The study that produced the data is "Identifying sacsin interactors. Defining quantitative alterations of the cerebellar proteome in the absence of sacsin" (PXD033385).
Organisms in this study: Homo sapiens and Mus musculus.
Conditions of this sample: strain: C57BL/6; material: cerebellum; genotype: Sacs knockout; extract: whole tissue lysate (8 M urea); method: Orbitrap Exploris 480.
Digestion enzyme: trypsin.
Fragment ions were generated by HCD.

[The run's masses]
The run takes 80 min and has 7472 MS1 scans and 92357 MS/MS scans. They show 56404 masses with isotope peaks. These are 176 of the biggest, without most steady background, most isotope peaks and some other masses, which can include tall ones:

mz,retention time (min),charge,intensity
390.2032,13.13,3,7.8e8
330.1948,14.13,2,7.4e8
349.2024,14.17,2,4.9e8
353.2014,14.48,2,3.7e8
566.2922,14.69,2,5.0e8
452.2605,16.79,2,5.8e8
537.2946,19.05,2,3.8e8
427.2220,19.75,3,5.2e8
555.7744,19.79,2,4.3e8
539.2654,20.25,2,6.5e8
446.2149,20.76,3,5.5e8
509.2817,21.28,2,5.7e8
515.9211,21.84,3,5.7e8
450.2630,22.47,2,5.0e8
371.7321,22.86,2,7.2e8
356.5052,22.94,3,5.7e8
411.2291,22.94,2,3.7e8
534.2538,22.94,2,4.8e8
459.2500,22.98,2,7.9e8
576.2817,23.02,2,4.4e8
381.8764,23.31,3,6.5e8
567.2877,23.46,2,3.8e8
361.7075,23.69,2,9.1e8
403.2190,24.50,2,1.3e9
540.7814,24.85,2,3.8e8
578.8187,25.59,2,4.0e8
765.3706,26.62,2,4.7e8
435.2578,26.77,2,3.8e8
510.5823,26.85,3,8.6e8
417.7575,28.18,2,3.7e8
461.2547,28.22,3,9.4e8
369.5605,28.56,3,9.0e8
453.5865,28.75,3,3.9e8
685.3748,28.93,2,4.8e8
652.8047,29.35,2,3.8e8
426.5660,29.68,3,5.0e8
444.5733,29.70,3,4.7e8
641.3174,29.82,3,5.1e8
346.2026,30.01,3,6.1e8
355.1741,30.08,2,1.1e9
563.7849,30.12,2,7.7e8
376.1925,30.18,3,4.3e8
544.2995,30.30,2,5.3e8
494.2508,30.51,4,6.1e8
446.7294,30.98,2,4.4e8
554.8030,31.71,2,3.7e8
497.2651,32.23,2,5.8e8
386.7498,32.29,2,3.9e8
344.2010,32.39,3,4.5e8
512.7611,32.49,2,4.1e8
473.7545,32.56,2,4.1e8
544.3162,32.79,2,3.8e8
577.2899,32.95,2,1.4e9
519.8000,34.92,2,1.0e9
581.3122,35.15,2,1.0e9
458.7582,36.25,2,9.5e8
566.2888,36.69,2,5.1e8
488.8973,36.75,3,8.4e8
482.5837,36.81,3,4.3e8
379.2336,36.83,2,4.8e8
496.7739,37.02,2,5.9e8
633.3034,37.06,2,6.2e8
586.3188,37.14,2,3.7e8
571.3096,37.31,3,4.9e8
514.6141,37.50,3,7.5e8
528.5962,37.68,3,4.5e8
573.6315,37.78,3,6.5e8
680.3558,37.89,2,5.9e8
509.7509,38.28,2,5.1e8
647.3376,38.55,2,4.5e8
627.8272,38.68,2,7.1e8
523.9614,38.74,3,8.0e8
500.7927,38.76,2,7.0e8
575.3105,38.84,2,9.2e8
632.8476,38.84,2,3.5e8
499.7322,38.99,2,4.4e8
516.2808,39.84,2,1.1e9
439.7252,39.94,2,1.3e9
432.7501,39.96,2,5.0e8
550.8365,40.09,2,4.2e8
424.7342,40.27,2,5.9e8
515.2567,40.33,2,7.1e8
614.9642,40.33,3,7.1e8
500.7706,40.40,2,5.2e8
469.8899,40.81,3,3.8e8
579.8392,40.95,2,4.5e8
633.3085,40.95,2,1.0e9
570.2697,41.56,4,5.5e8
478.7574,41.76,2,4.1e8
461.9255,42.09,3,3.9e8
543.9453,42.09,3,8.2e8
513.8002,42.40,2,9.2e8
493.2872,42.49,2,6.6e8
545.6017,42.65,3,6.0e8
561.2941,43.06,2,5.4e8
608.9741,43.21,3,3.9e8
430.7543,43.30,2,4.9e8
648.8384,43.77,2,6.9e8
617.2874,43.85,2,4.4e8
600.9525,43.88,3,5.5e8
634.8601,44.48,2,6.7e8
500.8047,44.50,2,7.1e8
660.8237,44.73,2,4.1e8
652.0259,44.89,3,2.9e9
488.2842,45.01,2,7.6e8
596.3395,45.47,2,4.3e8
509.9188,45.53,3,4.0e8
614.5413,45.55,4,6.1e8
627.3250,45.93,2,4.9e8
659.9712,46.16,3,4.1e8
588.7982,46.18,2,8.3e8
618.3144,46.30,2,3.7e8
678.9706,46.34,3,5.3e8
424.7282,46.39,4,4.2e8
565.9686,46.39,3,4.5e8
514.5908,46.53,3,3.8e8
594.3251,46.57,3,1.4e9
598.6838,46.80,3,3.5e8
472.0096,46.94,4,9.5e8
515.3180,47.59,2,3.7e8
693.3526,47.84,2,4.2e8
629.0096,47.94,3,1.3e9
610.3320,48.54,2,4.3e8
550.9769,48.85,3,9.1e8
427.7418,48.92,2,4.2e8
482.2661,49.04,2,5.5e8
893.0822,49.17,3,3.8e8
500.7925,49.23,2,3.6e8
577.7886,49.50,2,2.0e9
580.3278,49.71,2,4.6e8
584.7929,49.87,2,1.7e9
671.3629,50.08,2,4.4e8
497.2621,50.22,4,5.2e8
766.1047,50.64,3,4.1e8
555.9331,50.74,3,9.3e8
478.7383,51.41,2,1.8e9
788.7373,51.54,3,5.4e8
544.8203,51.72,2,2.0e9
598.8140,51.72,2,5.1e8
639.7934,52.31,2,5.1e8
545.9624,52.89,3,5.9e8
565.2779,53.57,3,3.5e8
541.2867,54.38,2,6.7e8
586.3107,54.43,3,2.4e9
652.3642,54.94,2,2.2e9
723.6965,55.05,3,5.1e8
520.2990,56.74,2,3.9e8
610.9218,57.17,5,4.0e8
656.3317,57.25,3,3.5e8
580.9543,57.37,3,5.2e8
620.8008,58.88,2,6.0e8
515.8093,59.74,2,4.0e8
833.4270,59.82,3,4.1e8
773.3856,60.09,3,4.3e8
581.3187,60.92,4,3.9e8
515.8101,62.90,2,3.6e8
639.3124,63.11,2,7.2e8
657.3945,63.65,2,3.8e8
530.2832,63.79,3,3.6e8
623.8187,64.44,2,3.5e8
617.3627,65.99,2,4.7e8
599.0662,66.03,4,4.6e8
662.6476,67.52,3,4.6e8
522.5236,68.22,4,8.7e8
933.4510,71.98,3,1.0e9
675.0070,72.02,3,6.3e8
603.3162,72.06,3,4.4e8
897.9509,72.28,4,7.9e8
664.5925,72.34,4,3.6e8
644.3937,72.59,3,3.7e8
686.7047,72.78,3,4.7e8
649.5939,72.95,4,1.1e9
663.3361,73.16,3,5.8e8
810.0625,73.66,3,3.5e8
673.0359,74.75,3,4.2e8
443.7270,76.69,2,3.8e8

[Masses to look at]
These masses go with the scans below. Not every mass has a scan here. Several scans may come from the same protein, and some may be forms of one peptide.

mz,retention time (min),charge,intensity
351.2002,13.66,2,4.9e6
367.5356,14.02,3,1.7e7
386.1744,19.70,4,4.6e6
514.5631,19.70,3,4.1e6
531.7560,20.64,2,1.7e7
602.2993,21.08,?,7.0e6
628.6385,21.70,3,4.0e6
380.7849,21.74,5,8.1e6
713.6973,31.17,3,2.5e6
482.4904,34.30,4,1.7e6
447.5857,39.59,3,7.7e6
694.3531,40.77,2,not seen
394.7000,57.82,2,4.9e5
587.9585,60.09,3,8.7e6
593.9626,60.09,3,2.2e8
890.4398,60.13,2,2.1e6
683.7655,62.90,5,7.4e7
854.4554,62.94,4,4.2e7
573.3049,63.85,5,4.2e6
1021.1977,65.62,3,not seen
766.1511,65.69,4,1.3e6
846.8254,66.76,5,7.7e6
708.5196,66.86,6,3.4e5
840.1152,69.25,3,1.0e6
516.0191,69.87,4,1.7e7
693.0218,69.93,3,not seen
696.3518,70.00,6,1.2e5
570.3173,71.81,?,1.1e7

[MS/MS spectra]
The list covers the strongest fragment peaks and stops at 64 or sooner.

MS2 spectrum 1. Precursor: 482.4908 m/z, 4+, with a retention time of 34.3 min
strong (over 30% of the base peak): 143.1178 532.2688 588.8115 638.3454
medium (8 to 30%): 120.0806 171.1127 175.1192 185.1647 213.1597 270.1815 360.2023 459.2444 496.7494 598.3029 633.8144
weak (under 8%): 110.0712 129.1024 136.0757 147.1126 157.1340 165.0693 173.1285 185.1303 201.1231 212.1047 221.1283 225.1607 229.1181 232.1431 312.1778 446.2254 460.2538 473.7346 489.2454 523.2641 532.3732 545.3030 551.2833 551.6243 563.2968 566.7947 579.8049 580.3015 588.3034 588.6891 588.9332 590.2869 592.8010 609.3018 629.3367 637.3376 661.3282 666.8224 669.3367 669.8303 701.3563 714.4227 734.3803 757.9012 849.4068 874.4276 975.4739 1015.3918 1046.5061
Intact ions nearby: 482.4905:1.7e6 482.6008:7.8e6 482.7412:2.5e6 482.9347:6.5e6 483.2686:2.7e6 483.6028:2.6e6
Proposed peptide: M[+15.9949]QHLIAREAEAAMFHR 90%
What each peak is: 110.07 is Imm-H | 120.08 is Imm-F | 175.12 is y1 | 212.10 is b2-CH4SO | 312.18 is y2 | 459.24 is y3 | 489.25 is b8-H2O 2+ | 551.28 is y14 3+ | 590.29 is y4 | 598.30 is b10 2+ | 609.30 is y10 2+ | 633.81 is b11 2+ | 661.33 is y5 | 669.34 is b12 2+ | 701.36 is y12 2+ | 757.90 is y13 2+

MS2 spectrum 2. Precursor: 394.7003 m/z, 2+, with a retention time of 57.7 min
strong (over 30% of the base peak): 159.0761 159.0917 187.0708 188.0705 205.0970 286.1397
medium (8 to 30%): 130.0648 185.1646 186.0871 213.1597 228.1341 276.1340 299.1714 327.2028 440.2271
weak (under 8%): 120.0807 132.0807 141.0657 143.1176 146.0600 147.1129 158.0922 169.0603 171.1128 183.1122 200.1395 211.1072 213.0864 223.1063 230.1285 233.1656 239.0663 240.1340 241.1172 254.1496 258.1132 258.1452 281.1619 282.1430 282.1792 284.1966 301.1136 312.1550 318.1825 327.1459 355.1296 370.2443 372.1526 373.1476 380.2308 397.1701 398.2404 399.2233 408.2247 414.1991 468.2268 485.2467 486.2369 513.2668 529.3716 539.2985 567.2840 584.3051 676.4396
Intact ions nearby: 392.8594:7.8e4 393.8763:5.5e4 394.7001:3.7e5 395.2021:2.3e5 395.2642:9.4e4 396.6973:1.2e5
Proposed peptide: DAVLNAW 95%
What each peak is: 143.12 is internal AV-CO | 158.09 is internal NA-CO | 159.08 is a2 | 159.09 is Imm-W | 169.06 is b2-H2O | 171.11 is internal AV | 185.16 is internal VL-CO | 186.09 is internal NA | 187.07 is b2 | 200.14 is internal LN-CO | 205.10 is y1 | 213.16 is internal VL | 228.13 is internal LN | 258.15 is a3 | 276.13 is y2 | 284.20 is internal AVL | 286.14 is b3 | 299.17 is internal LNA | 327.20 is internal VLN | 373.15 is y3-NH3 | 398.24 is internal AVLN | 399.22 is b4 | 485.25 is y4-H2O | 486.24 is y4-NH3 | 513.27 is b5 | 584.31 is b6

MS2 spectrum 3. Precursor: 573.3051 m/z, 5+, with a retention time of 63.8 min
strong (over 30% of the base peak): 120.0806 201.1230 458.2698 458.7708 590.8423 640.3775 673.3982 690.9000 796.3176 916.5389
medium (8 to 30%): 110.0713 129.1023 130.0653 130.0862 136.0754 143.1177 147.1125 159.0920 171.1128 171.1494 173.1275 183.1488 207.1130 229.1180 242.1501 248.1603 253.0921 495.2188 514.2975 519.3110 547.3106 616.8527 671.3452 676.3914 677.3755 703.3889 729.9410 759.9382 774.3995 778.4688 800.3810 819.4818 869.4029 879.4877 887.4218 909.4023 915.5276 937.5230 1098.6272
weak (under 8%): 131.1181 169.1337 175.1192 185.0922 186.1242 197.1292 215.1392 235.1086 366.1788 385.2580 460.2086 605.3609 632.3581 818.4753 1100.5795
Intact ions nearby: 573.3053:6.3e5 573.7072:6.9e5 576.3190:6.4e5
Proposed peptide: NVREATESFASDPILYRPVAVALDTK 90%
What each peak is: 120.08 is Imm-F | 129.10 is y1-H2O | 130.09 is y1-NH3 | 136.08 is Imm-Y | 147.11 is y1 | 186.12 is a2 | 242.15 is internal AVA | 248.16 is y2 | 458.27 is y4-H2O | 519.31 is y14 3+ | 547.31 is y5 | 616.85 is y11 2+ | 671.35 is b6 | 673.40 is y12 2+ | 729.94 is y13 2+ | 778.47 is y14 2+ | 800.38 is b7 | 869.40 is b8-H2O | 879.49 is y16 2+ | 887.42 is b8

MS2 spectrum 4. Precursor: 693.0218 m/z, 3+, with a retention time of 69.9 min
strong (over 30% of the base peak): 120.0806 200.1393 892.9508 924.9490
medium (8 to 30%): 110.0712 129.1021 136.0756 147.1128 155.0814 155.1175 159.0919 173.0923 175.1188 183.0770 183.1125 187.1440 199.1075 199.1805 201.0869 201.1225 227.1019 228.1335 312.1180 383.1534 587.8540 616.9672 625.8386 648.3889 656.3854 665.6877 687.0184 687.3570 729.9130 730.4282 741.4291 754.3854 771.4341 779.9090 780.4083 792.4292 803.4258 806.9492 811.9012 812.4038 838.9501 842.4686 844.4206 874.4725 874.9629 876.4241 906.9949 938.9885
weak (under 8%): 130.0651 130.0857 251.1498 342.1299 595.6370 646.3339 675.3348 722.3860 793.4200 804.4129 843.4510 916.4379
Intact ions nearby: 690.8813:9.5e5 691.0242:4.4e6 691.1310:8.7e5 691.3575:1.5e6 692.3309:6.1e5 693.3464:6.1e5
Proposed peptide: EAEAAM[+15.9949]FHRLLFEELVR 99%
What each peak is: 110.07 is Imm-H | 120.08 is Imm-F | 173.09 is a2 | 175.12 is y1 | 183.08 is b2-H2O | 201.09 is b2 | 312.12 is b3-H2O | 383.15 is b4-H2O | 587.85 is y9 2+ | 656.39 is y10 2+ | 687.02 is parent-H2O 3+ | 687.36 is parent-NH3 3+ | 729.91 is y11 2+ | 771.43 is y12-CH4SO 2+ | 792.43 is y6 | 803.43 is y12 2+ | 806.95 is y13-CH4SO 2+ | 838.95 is y13 2+ | 842.47 is y14-CH4SO 2+ | 874.47 is y14 2+ | 906.99 is y15-CH4SO 2+ | 938.99 is y15 2+

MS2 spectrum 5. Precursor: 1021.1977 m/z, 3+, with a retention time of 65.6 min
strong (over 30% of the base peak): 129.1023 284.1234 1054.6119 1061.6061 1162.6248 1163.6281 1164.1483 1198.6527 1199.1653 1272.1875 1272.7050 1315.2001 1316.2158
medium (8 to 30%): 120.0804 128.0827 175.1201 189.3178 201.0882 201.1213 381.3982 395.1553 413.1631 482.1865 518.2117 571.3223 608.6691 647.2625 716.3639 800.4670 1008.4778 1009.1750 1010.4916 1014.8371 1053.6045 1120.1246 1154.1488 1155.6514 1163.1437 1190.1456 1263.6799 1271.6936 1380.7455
Proposed peptide: EATESFASDP[+15.9949]ILYRPVAVALDTKGPEIR 15% or EATESFASDPILYRP[+15.9949]VAVALDTKGPEIR 15%
These differ only in where the modification sits.
What each peak is (first sequence): 120.08 is Imm-F | 175.12 is y1 | 201.09 is b2 | 284.12 is b3-H2O | 518.21 is b5 | 571.32 is y5 | 800.47 is y7 | 1053.60 is y19-H2O 2+ | 1120.12 is y20 2+ | 1199.17 is y22 2+ | 1272.71 is y23 2+ | 1316.22 is y24 2+ | 1380.75 is y25 2+

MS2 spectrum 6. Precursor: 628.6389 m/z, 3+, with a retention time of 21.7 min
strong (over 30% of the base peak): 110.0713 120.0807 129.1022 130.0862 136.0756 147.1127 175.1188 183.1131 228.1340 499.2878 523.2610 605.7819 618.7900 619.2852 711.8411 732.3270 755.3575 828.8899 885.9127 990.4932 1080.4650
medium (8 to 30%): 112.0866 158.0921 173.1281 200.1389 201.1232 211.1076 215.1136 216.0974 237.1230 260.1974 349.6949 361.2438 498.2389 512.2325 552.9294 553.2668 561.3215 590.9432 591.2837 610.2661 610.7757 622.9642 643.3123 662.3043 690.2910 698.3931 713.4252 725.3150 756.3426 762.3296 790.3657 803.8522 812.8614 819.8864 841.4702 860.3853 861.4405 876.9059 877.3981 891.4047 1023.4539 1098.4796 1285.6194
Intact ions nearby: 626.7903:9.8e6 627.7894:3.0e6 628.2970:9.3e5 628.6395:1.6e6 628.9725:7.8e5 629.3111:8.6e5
Proposed peptide: LNFSHGTHEYHAETIK 99%
What each peak is: 110.07 is Imm-H | 120.08 is Imm-F | 129.10 is y1-H2O | 130.09 is y1-NH3 | 136.08 is Imm-Y | 147.11 is y1 | 200.14 is a2 | 211.11 is b2-NH3 | 228.13 is b2 | 260.20 is y2 | 349.69 is y6 2+ | 361.24 is y3 | 512.23 is b9 2+ | 552.93 is y14 3+ | 553.27 is y14 3+ M+1 | 561.32 is y5 | 590.94 is y15 3+ | 622.96 is parent-NH3 3+ | 643.31 is y11 2+ | 662.30 is b11 2+ | 711.84 is y12 2+ | 755.36 is y13 2+ | 762.33 is b13 2+ | 803.85 is b14-H2O 2+ | 812.86 is b14 2+ | 819.89 is y14-H2O 2+ | 828.89 is y14 2+ | 860.39 is b15-H2O 2+ | 861.44 is y7 | 876.91 is y15-H2O 2+ | 877.40 is b8-NH3 | 885.91 is y15 2+ | 990.49 is y8 | 1023.45 is b9 | 1285.62 is y11

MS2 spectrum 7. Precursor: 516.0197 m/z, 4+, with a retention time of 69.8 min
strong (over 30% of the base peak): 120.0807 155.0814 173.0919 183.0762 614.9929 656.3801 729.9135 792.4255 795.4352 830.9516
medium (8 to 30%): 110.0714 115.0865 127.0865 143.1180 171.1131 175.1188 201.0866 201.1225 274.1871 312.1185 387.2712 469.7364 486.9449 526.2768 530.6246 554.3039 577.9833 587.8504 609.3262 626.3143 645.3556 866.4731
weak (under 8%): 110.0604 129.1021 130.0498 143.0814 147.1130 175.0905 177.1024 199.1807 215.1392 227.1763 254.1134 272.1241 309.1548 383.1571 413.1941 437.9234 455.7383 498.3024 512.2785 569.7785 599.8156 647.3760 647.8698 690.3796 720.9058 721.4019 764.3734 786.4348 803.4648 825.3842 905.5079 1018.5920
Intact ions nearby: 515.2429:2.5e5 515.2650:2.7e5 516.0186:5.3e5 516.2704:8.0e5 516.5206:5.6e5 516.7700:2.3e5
Against scan 4, this peptide measures about 15.99 Da lighter. The peaks in common include that scan's b2, y1, y6, y9 2+, y10 2+ and y11 2+. Shifted by that mass, divided by the ion's charge: scan 4's y12 2+ to 795.44, y13 2+ to 830.95, y14 2+ to 866.47.
Proposed peptide: EAEAAMFHRLLFEELVR 99%
What each peak is: 110.07 is Imm-H | 115.09 is internal AA-CO | 120.08 is Imm-F | 143.08 is internal AA | 173.09 is a2 | 175.12 is y1 | 183.08 is b2-H2O | 199.18 is internal LL-CO | 201.09 is b2 | 227.18 is internal LL | 254.11 is internal AEA-H2O | 272.12 is internal AEA | 274.19 is y2 | 312.12 is b3-H2O | 383.16 is b4-H2O | 387.27 is y3 | 437.92 is y10 3+ | 486.94 is y11 3+ | 498.30 is y4-H2O | 530.62 is y12 3+ | 554.30 is y13 3+ | 569.78 is b10-H2O 2+ | 577.98 is y14 3+ | 587.85 is y9 2+ | 626.31 is b11-H2O 2+ | 645.36 is y5 | 647.38 is y10-H2O 2+ | 647.87 is y10-NH3 2+ | 656.38 is y10 2+ | 720.91 is y11-H2O 2+ | 721.40 is y11-NH3 2+ | 729.91 is y11 2+ | 764.37 is b13-H2O 2+ | 786.43 is y12-H2O 2+ | 792.43 is y6 | 795.44 is y12 2+ | 830.95 is y13 2+ | 866.47 is y14 2+ | 905.51 is y7 | 1018.59 is y8

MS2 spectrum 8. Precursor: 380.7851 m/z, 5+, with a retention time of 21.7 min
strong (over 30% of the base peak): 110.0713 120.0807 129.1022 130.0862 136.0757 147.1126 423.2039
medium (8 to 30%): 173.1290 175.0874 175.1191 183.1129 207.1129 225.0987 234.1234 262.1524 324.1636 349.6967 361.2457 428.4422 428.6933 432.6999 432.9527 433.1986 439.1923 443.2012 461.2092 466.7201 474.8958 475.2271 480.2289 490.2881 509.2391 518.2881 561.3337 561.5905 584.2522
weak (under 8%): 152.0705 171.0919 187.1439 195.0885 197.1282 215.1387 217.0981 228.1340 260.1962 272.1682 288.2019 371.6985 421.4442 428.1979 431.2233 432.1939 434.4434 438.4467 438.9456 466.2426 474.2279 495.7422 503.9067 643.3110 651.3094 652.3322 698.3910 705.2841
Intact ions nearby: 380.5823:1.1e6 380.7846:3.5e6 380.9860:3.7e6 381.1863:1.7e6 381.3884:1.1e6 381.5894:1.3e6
Proposed peptide: LNFSHGTH[+15.9949]EYHAETIK 35% or LNFSH[+15.9949]GTHEYHAETIK 35%
These differ only in where the modification sits.
What each peak is (first sequence): 110.07 is Imm-H | 120.08 is Imm-F | 129.10 is y1-H2O | 130.09 is y1-NH3 | 136.08 is Imm-Y | 147.11 is y1 | 187.14 is internal TI-CO | 195.09 is internal HG | 197.13 is internal TI-H2O | 215.14 is internal TI | 225.10 is internal SH | 228.13 is b2 | 260.20 is y2 | 349.70 is y6 2+ | 361.25 is y3 | 431.22 is y7 2+ | 439.19 is internal HAET | 480.23 is y12 3+ | 490.29 is y4 | 495.74 is y8 2+ | 509.24 is y13 3+ | 561.33 is y5 | 651.31 is y11 2+ | 698.39 is y6

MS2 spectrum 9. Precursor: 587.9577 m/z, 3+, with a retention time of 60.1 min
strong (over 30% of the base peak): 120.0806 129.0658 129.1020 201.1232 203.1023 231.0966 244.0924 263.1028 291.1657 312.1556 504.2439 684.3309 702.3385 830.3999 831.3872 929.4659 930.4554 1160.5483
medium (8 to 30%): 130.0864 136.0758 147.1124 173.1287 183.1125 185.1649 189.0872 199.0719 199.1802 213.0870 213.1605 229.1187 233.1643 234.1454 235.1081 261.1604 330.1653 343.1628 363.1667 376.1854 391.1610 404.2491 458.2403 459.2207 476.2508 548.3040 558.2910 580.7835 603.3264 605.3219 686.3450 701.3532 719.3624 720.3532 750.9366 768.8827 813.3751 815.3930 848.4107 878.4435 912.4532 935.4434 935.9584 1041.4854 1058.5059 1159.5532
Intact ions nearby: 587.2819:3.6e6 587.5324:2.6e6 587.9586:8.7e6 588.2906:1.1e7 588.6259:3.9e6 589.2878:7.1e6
Proposed peptide: GADFLVTEVE[-18.0106]NGGSLGSK 75% or GADFLVT[-18.0106]EVENGGSLGSK 10%
These differ only in where the modification sits.
What each peak is (first sequence): 120.08 is Imm-F | 129.07 is b2 | 129.10 is y1-H2O | 130.09 is y1-NH3 | 147.11 is y1 | 234.15 is y2 | 244.09 is b3 | 291.17 is y3 | 312.16 is internal VTE-H2O | 330.17 is internal VTE | 363.17 is a4 | 376.19 is internal DFL | 391.16 is b4 | 404.25 is y4 | 476.25 is a5 | 504.24 is b5 | 548.30 is y6 | 605.32 is y7 | 686.35 is b7-H2O | 701.35 is y8-H2O | 702.34 is y8-NH3 | 719.36 is y8 | 813.38 is y9-NH3 | 815.39 is b8-H2O | 830.40 is y9 | 912.45 is y10-NH3 | 929.47 is y10 | 1041.49 is y11-NH3 | 1058.51 is y11 | 1159.55 is y12 | 1160.55 is y12 M+1

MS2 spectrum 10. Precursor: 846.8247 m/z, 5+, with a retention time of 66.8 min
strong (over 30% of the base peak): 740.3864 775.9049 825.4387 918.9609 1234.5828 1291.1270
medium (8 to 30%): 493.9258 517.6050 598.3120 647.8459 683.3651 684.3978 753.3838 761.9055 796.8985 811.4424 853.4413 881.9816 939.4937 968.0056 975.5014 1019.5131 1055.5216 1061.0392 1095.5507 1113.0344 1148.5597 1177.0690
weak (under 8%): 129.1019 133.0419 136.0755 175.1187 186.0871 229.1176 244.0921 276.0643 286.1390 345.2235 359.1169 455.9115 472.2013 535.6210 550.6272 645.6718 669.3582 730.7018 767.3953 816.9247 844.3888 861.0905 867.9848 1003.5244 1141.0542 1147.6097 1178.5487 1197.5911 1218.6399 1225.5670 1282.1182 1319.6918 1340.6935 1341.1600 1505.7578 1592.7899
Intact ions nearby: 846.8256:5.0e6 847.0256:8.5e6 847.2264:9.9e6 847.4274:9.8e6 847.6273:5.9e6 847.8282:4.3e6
Proposed peptide: KPRPTRAEGSDVANAVLDGADC[+57.0215]IMLSGETAKGDYPLEAVR 99%
What each peak is: 133.04 is Imm-C(cam) | 136.08 is Imm-Y | 175.12 is y1 | 186.09 is internal AN | 229.12 is internal LD | 244.09 is internal DGA | 276.06 is internal DC[+57.0215] | 286.14 is internal DVA | 345.22 is y3 | 359.12 is internal DGAD | 455.91 is b13 3+ | 493.93 is b14 3+ | 517.61 is b15 3+ | 550.63 is b16 3+ | 598.31 is b11 2+ | 645.67 is b19 3+ | 647.85 is b12 2+ | 669.36 is b20 3+ | 683.37 is b13 2+ | 684.40 is y6 | 740.39 is b14 2+ | 753.38 is y14 2+ | 767.40 is b15-NH3 2+ | 775.90 is b15 2+ | 796.90 is y15 2+ | 816.92 is b16-NH3 2+ | 825.44 is b16 2+ | 853.44 is y16 2+ | 881.98 is b17 2+ | 918.96 is y17 2+ | 939.49 is b18 2+ | 968.01 is b19 2+ | 975.50 is y18 2+ | 1003.52 is b20 2+ | 1019.51 is y9 | 1055.52 is y19 2+ | 1061.04 is b21 2+ | 1113.03 is y20 2+ | 1141.05 is b22 2+ | 1147.61 is y10 | 1148.56 is y21 2+ | 1177.07 is y22 2+ | 1197.59 is b23 2+ | 1218.64 is y11 | 1225.57 is y23-H2O 2+ | 1234.58 is y23 2+ | 1282.12 is y24-H2O 2+ | 1291.13 is y24 2+ | 1319.69 is y12 | 1505.76 is y14 | 1592.79 is y15

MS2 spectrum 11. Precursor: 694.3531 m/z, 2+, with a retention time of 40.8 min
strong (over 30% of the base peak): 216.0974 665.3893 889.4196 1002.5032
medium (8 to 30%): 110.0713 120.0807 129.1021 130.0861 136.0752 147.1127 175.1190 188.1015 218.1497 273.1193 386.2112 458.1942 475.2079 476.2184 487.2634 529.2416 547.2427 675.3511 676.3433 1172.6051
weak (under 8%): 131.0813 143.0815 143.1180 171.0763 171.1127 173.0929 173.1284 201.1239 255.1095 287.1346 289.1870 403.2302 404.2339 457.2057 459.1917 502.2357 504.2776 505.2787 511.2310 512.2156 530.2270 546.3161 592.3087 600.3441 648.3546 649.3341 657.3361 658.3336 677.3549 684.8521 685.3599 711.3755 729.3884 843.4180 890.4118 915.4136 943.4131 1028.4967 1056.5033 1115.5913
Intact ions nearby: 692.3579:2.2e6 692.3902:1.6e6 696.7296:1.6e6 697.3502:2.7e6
Proposed peptide: NTGIIC[+57.0215]T[+27.9949]IGPASR 90%
What each peak is: 175.12 is y1 | 188.10 is a2 | 216.10 is b2 | 255.11 is b3-H2O | 273.12 is b3 | 487.26 is y5 | 600.34 is y6 | 711.38 is y7-H2O | 729.39 is y7 | 889.42 is y8 | 1002.50 is y9 | 1115.59 is y10 | 1172.61 is y11

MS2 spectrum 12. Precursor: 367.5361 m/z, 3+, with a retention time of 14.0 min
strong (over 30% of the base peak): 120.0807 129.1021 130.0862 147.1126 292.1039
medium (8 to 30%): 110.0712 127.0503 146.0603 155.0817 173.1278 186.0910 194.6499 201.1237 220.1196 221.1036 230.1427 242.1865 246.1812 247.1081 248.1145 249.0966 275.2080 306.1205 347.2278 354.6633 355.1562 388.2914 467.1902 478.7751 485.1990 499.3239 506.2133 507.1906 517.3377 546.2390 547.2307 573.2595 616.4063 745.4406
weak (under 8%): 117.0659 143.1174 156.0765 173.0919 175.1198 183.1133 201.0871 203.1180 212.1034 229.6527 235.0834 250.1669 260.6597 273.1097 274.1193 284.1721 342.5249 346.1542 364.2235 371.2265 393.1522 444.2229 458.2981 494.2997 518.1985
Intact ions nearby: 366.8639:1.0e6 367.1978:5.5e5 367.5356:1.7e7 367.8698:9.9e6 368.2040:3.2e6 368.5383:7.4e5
Proposed peptide: GSGT[-18.0106]AEVELKK 60% or GSGTAE[-18.0106]VELKK 15% or GS[-18.0106]GTAEVELKK 10%
These differ only in where the modification sits.
What each peak is (first sequence): 117.07 is a2 | 127.05 is b2-H2O | 129.10 is y1-H2O | 130.09 is y1-NH3 | 147.11 is y1 | 194.65 is y3 2+ | 212.10 is internal GT[-18.0106]A | 250.17 is y4-H2O 2+ | 275.21 is y2 | 364.22 is y6-H2O 2+ | 371.23 is internal ELK | 388.29 is y3 | 467.19 is b6-H2O | 478.78 is y9 2+ | 485.20 is b6 | 499.32 is y4-H2O | 517.34 is y4 | 616.41 is y5 | 745.44 is y6

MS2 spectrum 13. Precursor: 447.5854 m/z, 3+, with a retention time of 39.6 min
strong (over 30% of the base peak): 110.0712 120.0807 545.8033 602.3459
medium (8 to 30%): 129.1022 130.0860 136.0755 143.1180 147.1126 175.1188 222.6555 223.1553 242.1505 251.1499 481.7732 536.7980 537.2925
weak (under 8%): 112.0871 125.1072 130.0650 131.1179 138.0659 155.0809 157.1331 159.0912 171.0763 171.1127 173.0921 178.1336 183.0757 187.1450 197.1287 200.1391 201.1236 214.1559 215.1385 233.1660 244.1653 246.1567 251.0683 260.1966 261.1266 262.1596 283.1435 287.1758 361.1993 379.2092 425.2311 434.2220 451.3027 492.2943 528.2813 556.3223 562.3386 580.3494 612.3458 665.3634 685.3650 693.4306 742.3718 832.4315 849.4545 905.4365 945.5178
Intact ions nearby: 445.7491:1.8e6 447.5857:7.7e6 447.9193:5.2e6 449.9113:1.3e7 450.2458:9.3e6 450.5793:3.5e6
Proposed peptide: HLQLFEELRR 99%
What each peak is: 110.07 is Imm-H | 112.09 is Imm-R-NH3 | 120.08 is Imm-F | 175.12 is y1 | 214.16 is internal LQ-CO | 222.66 is y3 2+ | 223.16 is a2 | 242.15 is internal LQ | 251.15 is b2 | 287.18 is y4 2+ | 361.20 is b3-H2O | 379.21 is b3 | 425.23 is y6 2+ | 481.77 is y7 2+ | 492.29 is b4 | 528.28 is internal EELR | 536.80 is y8-H2O 2+ | 537.29 is y8-NH3 2+ | 545.80 is y8 2+ | 556.32 is y4-NH3 | 602.35 is y9 2+ | 685.37 is y5-NH3 | 832.43 is y6-NH3 | 849.45 is y6 | 945.52 is y7-NH3

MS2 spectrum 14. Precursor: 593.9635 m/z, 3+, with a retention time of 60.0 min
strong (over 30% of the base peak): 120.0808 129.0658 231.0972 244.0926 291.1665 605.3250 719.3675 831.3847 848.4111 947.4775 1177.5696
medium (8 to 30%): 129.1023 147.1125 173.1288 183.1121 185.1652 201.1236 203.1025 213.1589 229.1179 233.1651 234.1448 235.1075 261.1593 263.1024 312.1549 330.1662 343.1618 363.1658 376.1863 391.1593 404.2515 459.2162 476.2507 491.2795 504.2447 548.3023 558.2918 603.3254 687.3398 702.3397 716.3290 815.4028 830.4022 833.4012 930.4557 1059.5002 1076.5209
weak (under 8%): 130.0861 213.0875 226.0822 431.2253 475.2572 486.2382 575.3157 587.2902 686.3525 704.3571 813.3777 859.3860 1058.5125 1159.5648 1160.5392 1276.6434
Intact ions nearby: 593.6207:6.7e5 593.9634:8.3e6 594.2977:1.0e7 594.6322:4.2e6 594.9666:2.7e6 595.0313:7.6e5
Proposed peptide: GADFLVTEVENGGSLGSK 99%
What each peak is: 120.08 is Imm-F | 129.07 is b2 | 129.10 is y1-H2O | 130.09 is y1-NH3 | 147.11 is y1 | 173.13 is internal VT-CO | 183.11 is internal VT-H2O | 185.17 is internal LV-CO | 201.12 is internal VT | 203.10 is internal TE-CO | 213.09 is internal TE-H2O | 213.16 is internal LV | 226.08 is b3-H2O | 229.12 is internal EV | 231.10 is internal TE | 233.17 is internal FL-CO | 234.14 is y2 | 235.11 is internal DF-CO | 244.09 is b3 | 261.16 is internal FL | 263.10 is internal DF | 291.17 is y3 | 312.15 is internal VTE-H2O | 330.17 is internal VTE | 343.16 is internal VEN | 363.17 is a4 | 376.19 is internal DFL | 391.16 is b4 | 404.25 is y4 | 475.26 is internal DFLV | 476.25 is a5 | 486.24 is b5-H2O | 491.28 is y5 | 504.24 is b5 | 548.30 is y6 | 605.33 is y7 | 686.35 is b7-H2O | 702.34 is y8-NH3 | 704.36 is b7 | 719.37 is y8 | 830.40 is y9-H2O | 831.38 is y9-NH3 | 833.40 is b8 | 848.41 is y9 | 930.46 is y10-NH3 | 947.48 is y10 | 1058.51 is y11-H2O | 1059.50 is y11-NH3 | 1076.52 is y11 | 1159.56 is y12-H2O | 1160.54 is y12-NH3 | 1177.57 is y12 | 1276.64 is y13

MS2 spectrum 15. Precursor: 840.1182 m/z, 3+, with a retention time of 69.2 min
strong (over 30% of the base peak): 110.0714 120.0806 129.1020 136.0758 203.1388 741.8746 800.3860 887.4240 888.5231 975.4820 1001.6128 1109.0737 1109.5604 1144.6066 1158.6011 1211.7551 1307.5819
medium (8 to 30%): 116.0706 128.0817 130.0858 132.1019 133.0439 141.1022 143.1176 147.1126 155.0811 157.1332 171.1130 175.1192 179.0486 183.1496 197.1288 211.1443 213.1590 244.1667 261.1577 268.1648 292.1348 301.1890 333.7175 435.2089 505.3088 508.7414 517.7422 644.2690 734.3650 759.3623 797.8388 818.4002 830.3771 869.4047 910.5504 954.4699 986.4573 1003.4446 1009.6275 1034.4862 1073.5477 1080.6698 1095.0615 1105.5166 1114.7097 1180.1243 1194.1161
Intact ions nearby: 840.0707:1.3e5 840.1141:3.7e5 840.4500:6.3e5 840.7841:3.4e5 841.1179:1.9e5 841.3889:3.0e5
Proposed peptide: NVREATESFASDPILYRPVAVAL 99%
What each peak is: 120.08 is Imm-F | 132.10 is y1 | 136.08 is Imm-Y | 143.12 is internal VA-CO | 171.11 is internal VA | 183.15 is internal PI-CO | 197.13 is internal PV | 203.14 is y2 | 211.14 is internal PI | 268.16 is internal PVA | 435.21 is b8-H2O 2+ | 508.74 is b9-H2O 2+ | 517.74 is b9 2+ | 759.36 is b14 2+ | 800.39 is b7 | 869.40 is b8-H2O | 887.42 is b8 | 888.52 is y8 | 975.48 is b17 2+ | 1001.61 is y9 | 1034.49 is b9 | 1073.55 is b19 2+ | 1105.52 is b10 | 1109.07 is b20 2+ | 1114.71 is y10 | 1144.61 is y21-NH3 2+ | 1158.60 is b21 2+ | 1194.12 is b22 2+ | 1211.76 is y11 | 1307.58 is b12

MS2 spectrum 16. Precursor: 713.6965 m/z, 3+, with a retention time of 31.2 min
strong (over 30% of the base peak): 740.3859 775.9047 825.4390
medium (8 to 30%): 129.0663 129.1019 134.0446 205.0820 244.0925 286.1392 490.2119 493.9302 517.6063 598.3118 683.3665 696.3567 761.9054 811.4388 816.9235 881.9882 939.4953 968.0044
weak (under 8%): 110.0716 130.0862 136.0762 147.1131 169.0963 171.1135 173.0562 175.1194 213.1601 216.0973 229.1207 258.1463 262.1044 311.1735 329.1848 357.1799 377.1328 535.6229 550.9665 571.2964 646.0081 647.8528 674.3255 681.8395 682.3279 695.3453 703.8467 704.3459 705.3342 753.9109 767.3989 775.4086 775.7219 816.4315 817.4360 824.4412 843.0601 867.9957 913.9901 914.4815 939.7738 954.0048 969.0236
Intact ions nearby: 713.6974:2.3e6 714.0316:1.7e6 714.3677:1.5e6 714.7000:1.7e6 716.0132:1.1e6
Against scan 10, the neutral mass is about 2091.02 Da lighter. Recurring here: scan 10's b12 2+, b13 2+, b14 2+, b15 2+, b16 2+, b17 2+, b18 2+ and b19 2+.
Proposed peptide: KPRPTRAEGSDVANAVLDGAD 99%
What each peak is: 129.07 is internal GA | 134.04 is y1 | 171.11 is internal VA | 173.06 is internal DG | 205.08 is y2 | 213.16 is internal VL | 244.09 is y3-H2O | 262.10 is y3 | 286.14 is internal DVA | 357.18 is internal LDGA | 377.13 is y4 | 490.21 is y5 | 598.31 is b11 2+ | 647.85 is b12 2+ | 683.37 is b13 2+ | 740.39 is b14 2+ | 767.40 is b15-NH3 2+ | 775.90 is b15 2+ | 816.43 is b16-H2O 2+ | 816.92 is b16-NH3 2+ | 825.44 is b16 2+ | 881.99 is b17 2+ | 939.50 is b18 2+ | 968.00 is b19 2+

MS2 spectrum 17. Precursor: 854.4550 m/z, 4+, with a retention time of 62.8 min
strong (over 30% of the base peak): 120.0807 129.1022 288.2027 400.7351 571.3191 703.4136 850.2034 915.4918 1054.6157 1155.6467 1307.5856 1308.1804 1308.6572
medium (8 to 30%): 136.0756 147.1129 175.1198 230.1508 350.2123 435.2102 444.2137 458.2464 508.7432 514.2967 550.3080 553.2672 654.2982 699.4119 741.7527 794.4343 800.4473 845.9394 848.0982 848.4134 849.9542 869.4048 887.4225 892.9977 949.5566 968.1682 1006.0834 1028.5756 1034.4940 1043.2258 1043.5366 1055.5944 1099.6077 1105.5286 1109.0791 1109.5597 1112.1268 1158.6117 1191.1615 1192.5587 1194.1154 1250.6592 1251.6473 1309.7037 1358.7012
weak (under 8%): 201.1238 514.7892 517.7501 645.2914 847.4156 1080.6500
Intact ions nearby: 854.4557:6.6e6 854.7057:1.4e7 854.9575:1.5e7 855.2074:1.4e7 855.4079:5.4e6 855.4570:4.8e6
Against scan 3, the neutral mass is about 552.30 Da heavier. The peaks in common include scan 3's b8. Shifted by that mass, divided by the ion's charge: that scan's y1 to 699.41 (y6 here), y5 to 1099.61 (y10 here), y11 2+ to 893.00 (y16 2+ here), y12 2+ to 949.56 (y17 2+ here), y13 2+ to 1006.08 (y18 2+ here).
Proposed peptide: NVREATESFASDPILYRPVAVALDTKGPEIR 99%
What each peak is: 120.08 is Imm-F | 136.08 is Imm-Y | 175.12 is y1 | 230.15 is internal TK | 288.20 is y2 | 350.21 is y6 2+ | 400.74 is y7 2+ | 435.21 is b8-H2O 2+ | 444.21 is b8 2+ | 458.25 is y8 2+ | 508.74 is b9-H2O 2+ | 514.30 is y4 | 514.79 is y9 2+ | 517.75 is b9 2+ | 550.31 is y10 2+ | 553.27 is b10 2+ | 571.32 is y5 | 645.29 is b12-H2O 2+ | 654.30 is b12 2+ | 699.41 is y6 | 703.41 is y19 3+ | 741.75 is y20 3+ | 794.43 is y22 3+ | 849.95 is parent-H2O 4+ | 850.20 is parent-NH3 4+ | 869.40 is b8-H2O | 887.42 is b8 | 893.00 is y16 2+ | 915.49 is y8 | 949.56 is y17 2+ | 1006.08 is y18 2+ | 1028.58 is y9 | 1034.49 is b9 | 1054.62 is y19 2+ | 1099.61 is y10 | 1105.53 is b10 | 1109.08 is b20 2+ | 1112.13 is y20 2+ | 1155.65 is y21 2+ | 1158.61 is b21 2+ | 1191.16 is y22 2+ | 1192.56 is b11 | 1194.12 is b22 2+ | 1250.66 is b23 2+ | 1307.59 is b12 | 1308.18 is b24 2+ | 1358.70 is b25 2+

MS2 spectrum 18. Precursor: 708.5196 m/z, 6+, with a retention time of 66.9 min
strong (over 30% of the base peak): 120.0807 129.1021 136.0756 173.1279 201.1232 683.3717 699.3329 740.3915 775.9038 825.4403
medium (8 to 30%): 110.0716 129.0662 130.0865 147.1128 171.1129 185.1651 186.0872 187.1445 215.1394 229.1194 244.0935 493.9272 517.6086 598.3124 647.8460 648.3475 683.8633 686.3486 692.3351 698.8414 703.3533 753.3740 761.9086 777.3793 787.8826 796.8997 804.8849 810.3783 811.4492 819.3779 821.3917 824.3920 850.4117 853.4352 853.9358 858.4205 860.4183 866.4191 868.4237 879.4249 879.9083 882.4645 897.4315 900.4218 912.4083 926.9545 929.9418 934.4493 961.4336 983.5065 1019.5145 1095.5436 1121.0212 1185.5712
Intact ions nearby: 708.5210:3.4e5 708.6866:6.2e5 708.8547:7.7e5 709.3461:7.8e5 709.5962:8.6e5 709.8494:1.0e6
Against scan 10, this peptide measures about 15.99 Da heavier. Recurring here: that scan's b14 3+, b15 2+, b15 3+, b16 2+, y9, y14 2+, y15 2+ and y16 2+. Shifted by that mass, divided by the ion's charge: scan 10's y17 2+ to 926.95, y18 2+ to 983.51, y20 2+ to 1121.02.
Proposed peptide: KPRPTRAEGSDVANAVLDGADC[+57.0215]IM[+15.9949]LSGETAKGDYPLEAVR 90%
What each peak is: 136.08 is Imm-Y | 229.12 is y4-NH3 2+ | 244.09 is internal DGA | 493.93 is b14 3+ | 517.61 is b15 3+ | 598.31 is b11 2+ | 647.85 is b12 2+ | 648.35 is b12 2+ M+1 | 683.37 is b13 2+ | 740.39 is b14 2+ | 753.37 is y14 2+ | 775.90 is b15 2+ | 787.88 is y15-H2O 2+ | 796.90 is y15 2+ | 825.44 is b16 2+ | 853.44 is y16 2+ | 853.94 is y16 2+ M+1 | 866.42 is y24 3+ | 926.95 is y17 2+ | 983.51 is y18 2+ | 1019.51 is y9 | 1095.54 is b32 3+ | 1121.02 is y20 2+

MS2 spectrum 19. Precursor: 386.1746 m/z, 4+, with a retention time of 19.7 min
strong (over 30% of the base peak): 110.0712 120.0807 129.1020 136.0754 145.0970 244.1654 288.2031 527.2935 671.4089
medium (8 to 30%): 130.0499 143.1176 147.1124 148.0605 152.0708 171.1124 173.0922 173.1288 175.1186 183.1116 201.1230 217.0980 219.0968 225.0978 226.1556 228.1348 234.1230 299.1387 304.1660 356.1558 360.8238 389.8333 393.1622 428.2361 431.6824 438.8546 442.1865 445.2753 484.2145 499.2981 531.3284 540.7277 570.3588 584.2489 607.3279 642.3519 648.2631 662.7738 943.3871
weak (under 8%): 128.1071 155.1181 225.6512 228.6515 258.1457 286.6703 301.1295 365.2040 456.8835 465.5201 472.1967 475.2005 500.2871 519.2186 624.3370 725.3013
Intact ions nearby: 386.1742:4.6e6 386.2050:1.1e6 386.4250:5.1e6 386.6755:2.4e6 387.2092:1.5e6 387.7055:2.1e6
Compared with scan 6, this peptide measures about 342.23 Da lighter. The peaks in common include scan 6's b2. Moved by the same mass, divided by the ion's charge: scan 6's y5 to 219.10 (y2 here), y7 to 519.22 (y4 here), y8 to 648.26 (y5 here), y11 to 943.39 (y8 here), y11 2+ to 472.20 (y8 2+ here).
Proposed peptide: LNFSHGTHEYHAE 99%
What each peak is: 110.07 is Imm-H | 120.08 is Imm-F | 130.05 is y1-H2O | 136.08 is Imm-Y | 148.06 is y1 | 219.10 is y2 | 228.13 is b2 | 356.16 is y3 | 360.82 is y9 3+ | 389.83 is y10 3+ | 393.16 is y6 2+ | 438.85 is y11 3+ | 472.20 is y8 2+ | 519.22 is y4 | 540.73 is y9 2+ | 584.25 is y10 2+ | 648.26 is y5 | 943.39 is y8

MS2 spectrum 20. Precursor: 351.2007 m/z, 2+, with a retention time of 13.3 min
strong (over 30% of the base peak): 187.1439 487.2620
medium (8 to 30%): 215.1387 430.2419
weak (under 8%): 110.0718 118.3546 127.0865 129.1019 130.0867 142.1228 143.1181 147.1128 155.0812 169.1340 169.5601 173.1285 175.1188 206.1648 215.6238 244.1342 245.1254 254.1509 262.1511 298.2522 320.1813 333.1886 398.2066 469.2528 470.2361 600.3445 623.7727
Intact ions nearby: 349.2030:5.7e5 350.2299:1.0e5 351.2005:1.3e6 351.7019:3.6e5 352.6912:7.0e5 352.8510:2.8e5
Compared with scan 11, the neutral mass is about 686.30 Da lighter. Shared peaks include that scan's y1, y5 and y6.
Proposed peptide: TIGPASR 99%
What each peak is: 127.09 is internal GP-CO | 155.08 is internal GP | 175.12 is y1 | 187.14 is a2 | 215.14 is b2 | 215.62 is y4 2+ | 244.13 is y5 2+ | 245.13 is y2-NH3 | 254.15 is b3-H2O | 262.15 is y2 | 333.19 is y3 | 430.24 is y4 | 469.25 is y5-H2O | 470.24 is y5-NH3 | 487.26 is y5 | 600.34 is y6

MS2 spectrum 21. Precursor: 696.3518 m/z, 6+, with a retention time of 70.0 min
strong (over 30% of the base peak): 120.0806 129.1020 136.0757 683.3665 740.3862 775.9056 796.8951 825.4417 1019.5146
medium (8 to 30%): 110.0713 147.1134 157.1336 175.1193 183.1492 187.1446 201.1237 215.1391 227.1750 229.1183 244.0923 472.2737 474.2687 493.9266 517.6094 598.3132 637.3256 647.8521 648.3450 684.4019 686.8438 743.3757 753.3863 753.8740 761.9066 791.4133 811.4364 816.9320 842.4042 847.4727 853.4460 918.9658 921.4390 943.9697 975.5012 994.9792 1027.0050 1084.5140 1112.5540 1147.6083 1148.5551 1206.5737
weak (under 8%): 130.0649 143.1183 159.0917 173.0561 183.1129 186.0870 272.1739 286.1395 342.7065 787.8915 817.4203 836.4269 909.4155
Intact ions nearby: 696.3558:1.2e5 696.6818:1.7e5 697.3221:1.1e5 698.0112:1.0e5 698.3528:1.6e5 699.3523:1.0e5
Compared with scan 10, this peptide measures about 57.02 Da lighter. Shared peaks include that scan's y6, y9, y10, y14 2+, y15 2+, y16 2+, y17 2+ and y18 2+. Shifted by that mass, divided by the ion's charge: scan 10's b22 2+ to 1112.55, y19 2+ to 1027.01, y20 2+ to 1084.51, y22 2+ to 1148.56.
Proposed peptide: KPRPTRAEGSDVANAVLDGADCIMLSGETAKGDYPLEAVR 99%
What each peak is: 136.08 is Imm-Y | 173.06 is internal DG | 175.12 is y1 | 183.11 is internal LS-H2O | 186.09 is internal AN | 201.12 is internal LS | 229.12 is internal LD | 244.09 is internal DGA | 286.14 is internal DVA | 342.71 is y6 2+ | 474.27 is y4 | 493.93 is b14 3+ | 517.61 is b15 3+ | 598.31 is b11 2+ | 647.85 is b12 2+ | 683.37 is b13 2+ | 684.40 is y6 | 740.39 is b14 2+ | 753.39 is y14 2+ | 775.91 is b15 2+ | 787.89 is y15-H2O 2+ | 796.90 is y15 2+ | 816.93 is b16-NH3 2+ | 825.44 is b16 2+ | 847.47 is y7 | 853.45 is y16 2+ | 918.97 is y17 2+ | 975.50 is y18 2+ | 1019.51 is y9 | 1027.01 is y19 2+ | 1084.51 is y20 2+ | 1112.55 is b22 2+ | 1147.61 is y10 | 1148.56 is y22 2+

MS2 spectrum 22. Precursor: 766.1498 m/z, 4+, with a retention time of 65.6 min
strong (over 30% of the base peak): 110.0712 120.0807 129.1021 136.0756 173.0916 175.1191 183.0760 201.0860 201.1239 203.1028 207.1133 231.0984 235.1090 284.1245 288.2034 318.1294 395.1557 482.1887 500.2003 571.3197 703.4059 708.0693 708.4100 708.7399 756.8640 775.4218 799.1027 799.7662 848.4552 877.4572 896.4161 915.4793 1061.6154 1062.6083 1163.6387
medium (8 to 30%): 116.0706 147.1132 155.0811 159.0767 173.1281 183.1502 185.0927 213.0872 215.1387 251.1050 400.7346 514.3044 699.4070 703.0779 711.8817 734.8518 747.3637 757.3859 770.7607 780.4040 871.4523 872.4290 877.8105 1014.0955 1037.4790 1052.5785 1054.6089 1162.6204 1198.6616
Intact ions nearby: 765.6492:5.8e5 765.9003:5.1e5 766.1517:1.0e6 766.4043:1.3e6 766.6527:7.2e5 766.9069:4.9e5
Compared with scan 17, the neutral mass is about 353.22 Da lighter. Recurring here: that scan's y1, y2, y4, y5, y6, y7 2+ and y8.
Proposed peptide: EATESFASDPILYRP[+15.9949]VAVALDTKGPEIR 50% or EATESFASDP[+15.9949]ILYRPVAVALDTKGPEIR 15%
These differ only in where the modification sits.
What each peak is (first sequence): 120.08 is Imm-F | 136.08 is Imm-Y | 155.08 is internal GP | 159.08 is internal AS | 173.09 is a2 | 175.12 is y1 | 183.08 is b2-H2O | 185.09 is internal DP-CO | 201.09 is b2 | 203.10 is internal TE-CO | 207.11 is internal SF-CO | 213.09 is internal DP | 231.10 is internal TE | 235.11 is internal SF | 284.12 is b3-H2O | 288.20 is y2 | 318.13 is internal TES | 400.73 is y7 2+ | 500.20 is b5-H2O | 514.30 is y4 | 571.32 is y5 | 699.41 is y6 | 708.74 is y19 3+ | 799.77 is y22 3+ | 877.81 is y24 3+ | 915.48 is y8 | 1014.10 is y18 2+ | 1062.61 is y19 2+ | 1163.64 is y21 2+ | 1198.66 is y11

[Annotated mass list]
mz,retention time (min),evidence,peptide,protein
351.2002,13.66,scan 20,TIGPASR,Pkm (or a close relative)
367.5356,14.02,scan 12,GSGT[-18.0106]AEVELKK (site uncertain),Pkm
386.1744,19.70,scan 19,LNFSHGTHEYHAE,Pkm
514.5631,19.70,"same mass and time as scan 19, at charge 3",LNFSHGTHEYHAE,Pkm
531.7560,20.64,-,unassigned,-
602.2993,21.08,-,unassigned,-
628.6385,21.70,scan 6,LNFSHGTHEYHAETIK,Pkm
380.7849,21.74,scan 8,LNFSHGTH[+15.9949]EYHAETIK (only a guess),"Pkm, if the peptide is right"
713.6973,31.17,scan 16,KPRPTRAEGSDVANAVLDGAD,Pkm
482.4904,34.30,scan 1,M[+15.9949]QHLIAREAEAAMFHR,a variant or close relative of Pkm
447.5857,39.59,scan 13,HLQLFEELRR,Pkm
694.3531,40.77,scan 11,NTGIIC[+57.0215]T[+27.9949]IGPASR,Pkm
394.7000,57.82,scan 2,DAVLNAW,Pkm
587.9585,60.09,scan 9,GADFLVTEVE[-18.0106]NGGSLGSK (site uncertain),Pkm
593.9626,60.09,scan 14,GADFLVTEVENGGSLGSK,Pkm
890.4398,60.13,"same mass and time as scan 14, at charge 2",GADFLVTEVENGGSLGSK,Pkm
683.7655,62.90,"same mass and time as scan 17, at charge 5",NVREATESFASDPILYRPVAVALDTKGPEIR,Pkm
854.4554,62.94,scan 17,NVREATESFASDPILYRPVAVALDTKGPEIR,Pkm
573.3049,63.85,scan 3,NVREATESFASDPILYRPVAVALDTK,Pkm
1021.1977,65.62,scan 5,EATESFASDP[+15.9949]ILYRPVAVALDTKGPEIR (only a guess),"Pkm, if the peptide is right"
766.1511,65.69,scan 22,EATESFASDPILYRP[+15.9949]VAVALDTKGPEIR (uncertain),"Pkm, if the peptide is right"
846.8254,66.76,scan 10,KPRPTRAEGSDVANAVLDGADC[+57.0215]IMLSGETAKGDYPLEAVR,Pkm
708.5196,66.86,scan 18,KPRPTRAEGSDVANAVLDGADC[+57.0215]IM[+15.9949]LSGETAKGDYPLEAVR,Pkm
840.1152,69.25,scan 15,NVREATESFASDPILYRPVAVAL,Pkm
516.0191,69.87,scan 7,EAEAAMFHRLLFEELVR,a variant or close relative of Pkm
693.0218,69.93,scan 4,EAEAAM[+15.9949]FHRLLFEELVR,a variant or close relative of Pkm
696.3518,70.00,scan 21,KPRPTRAEGSDVANAVLDGADCIMLSGETAKGDYPLEAVR,Pkm
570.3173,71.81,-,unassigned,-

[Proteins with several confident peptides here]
- Scans 1, 2, 3, 4, 6, 7, 9, 10, 11, 12, 13, 14, 15, 16, 17, 18, 19, 20 and 21: 15 peptides of Pyruvate kinase PKM (Pkm, P52480) or of its close relatives. Scans 5, 8 and 22 may belong here too.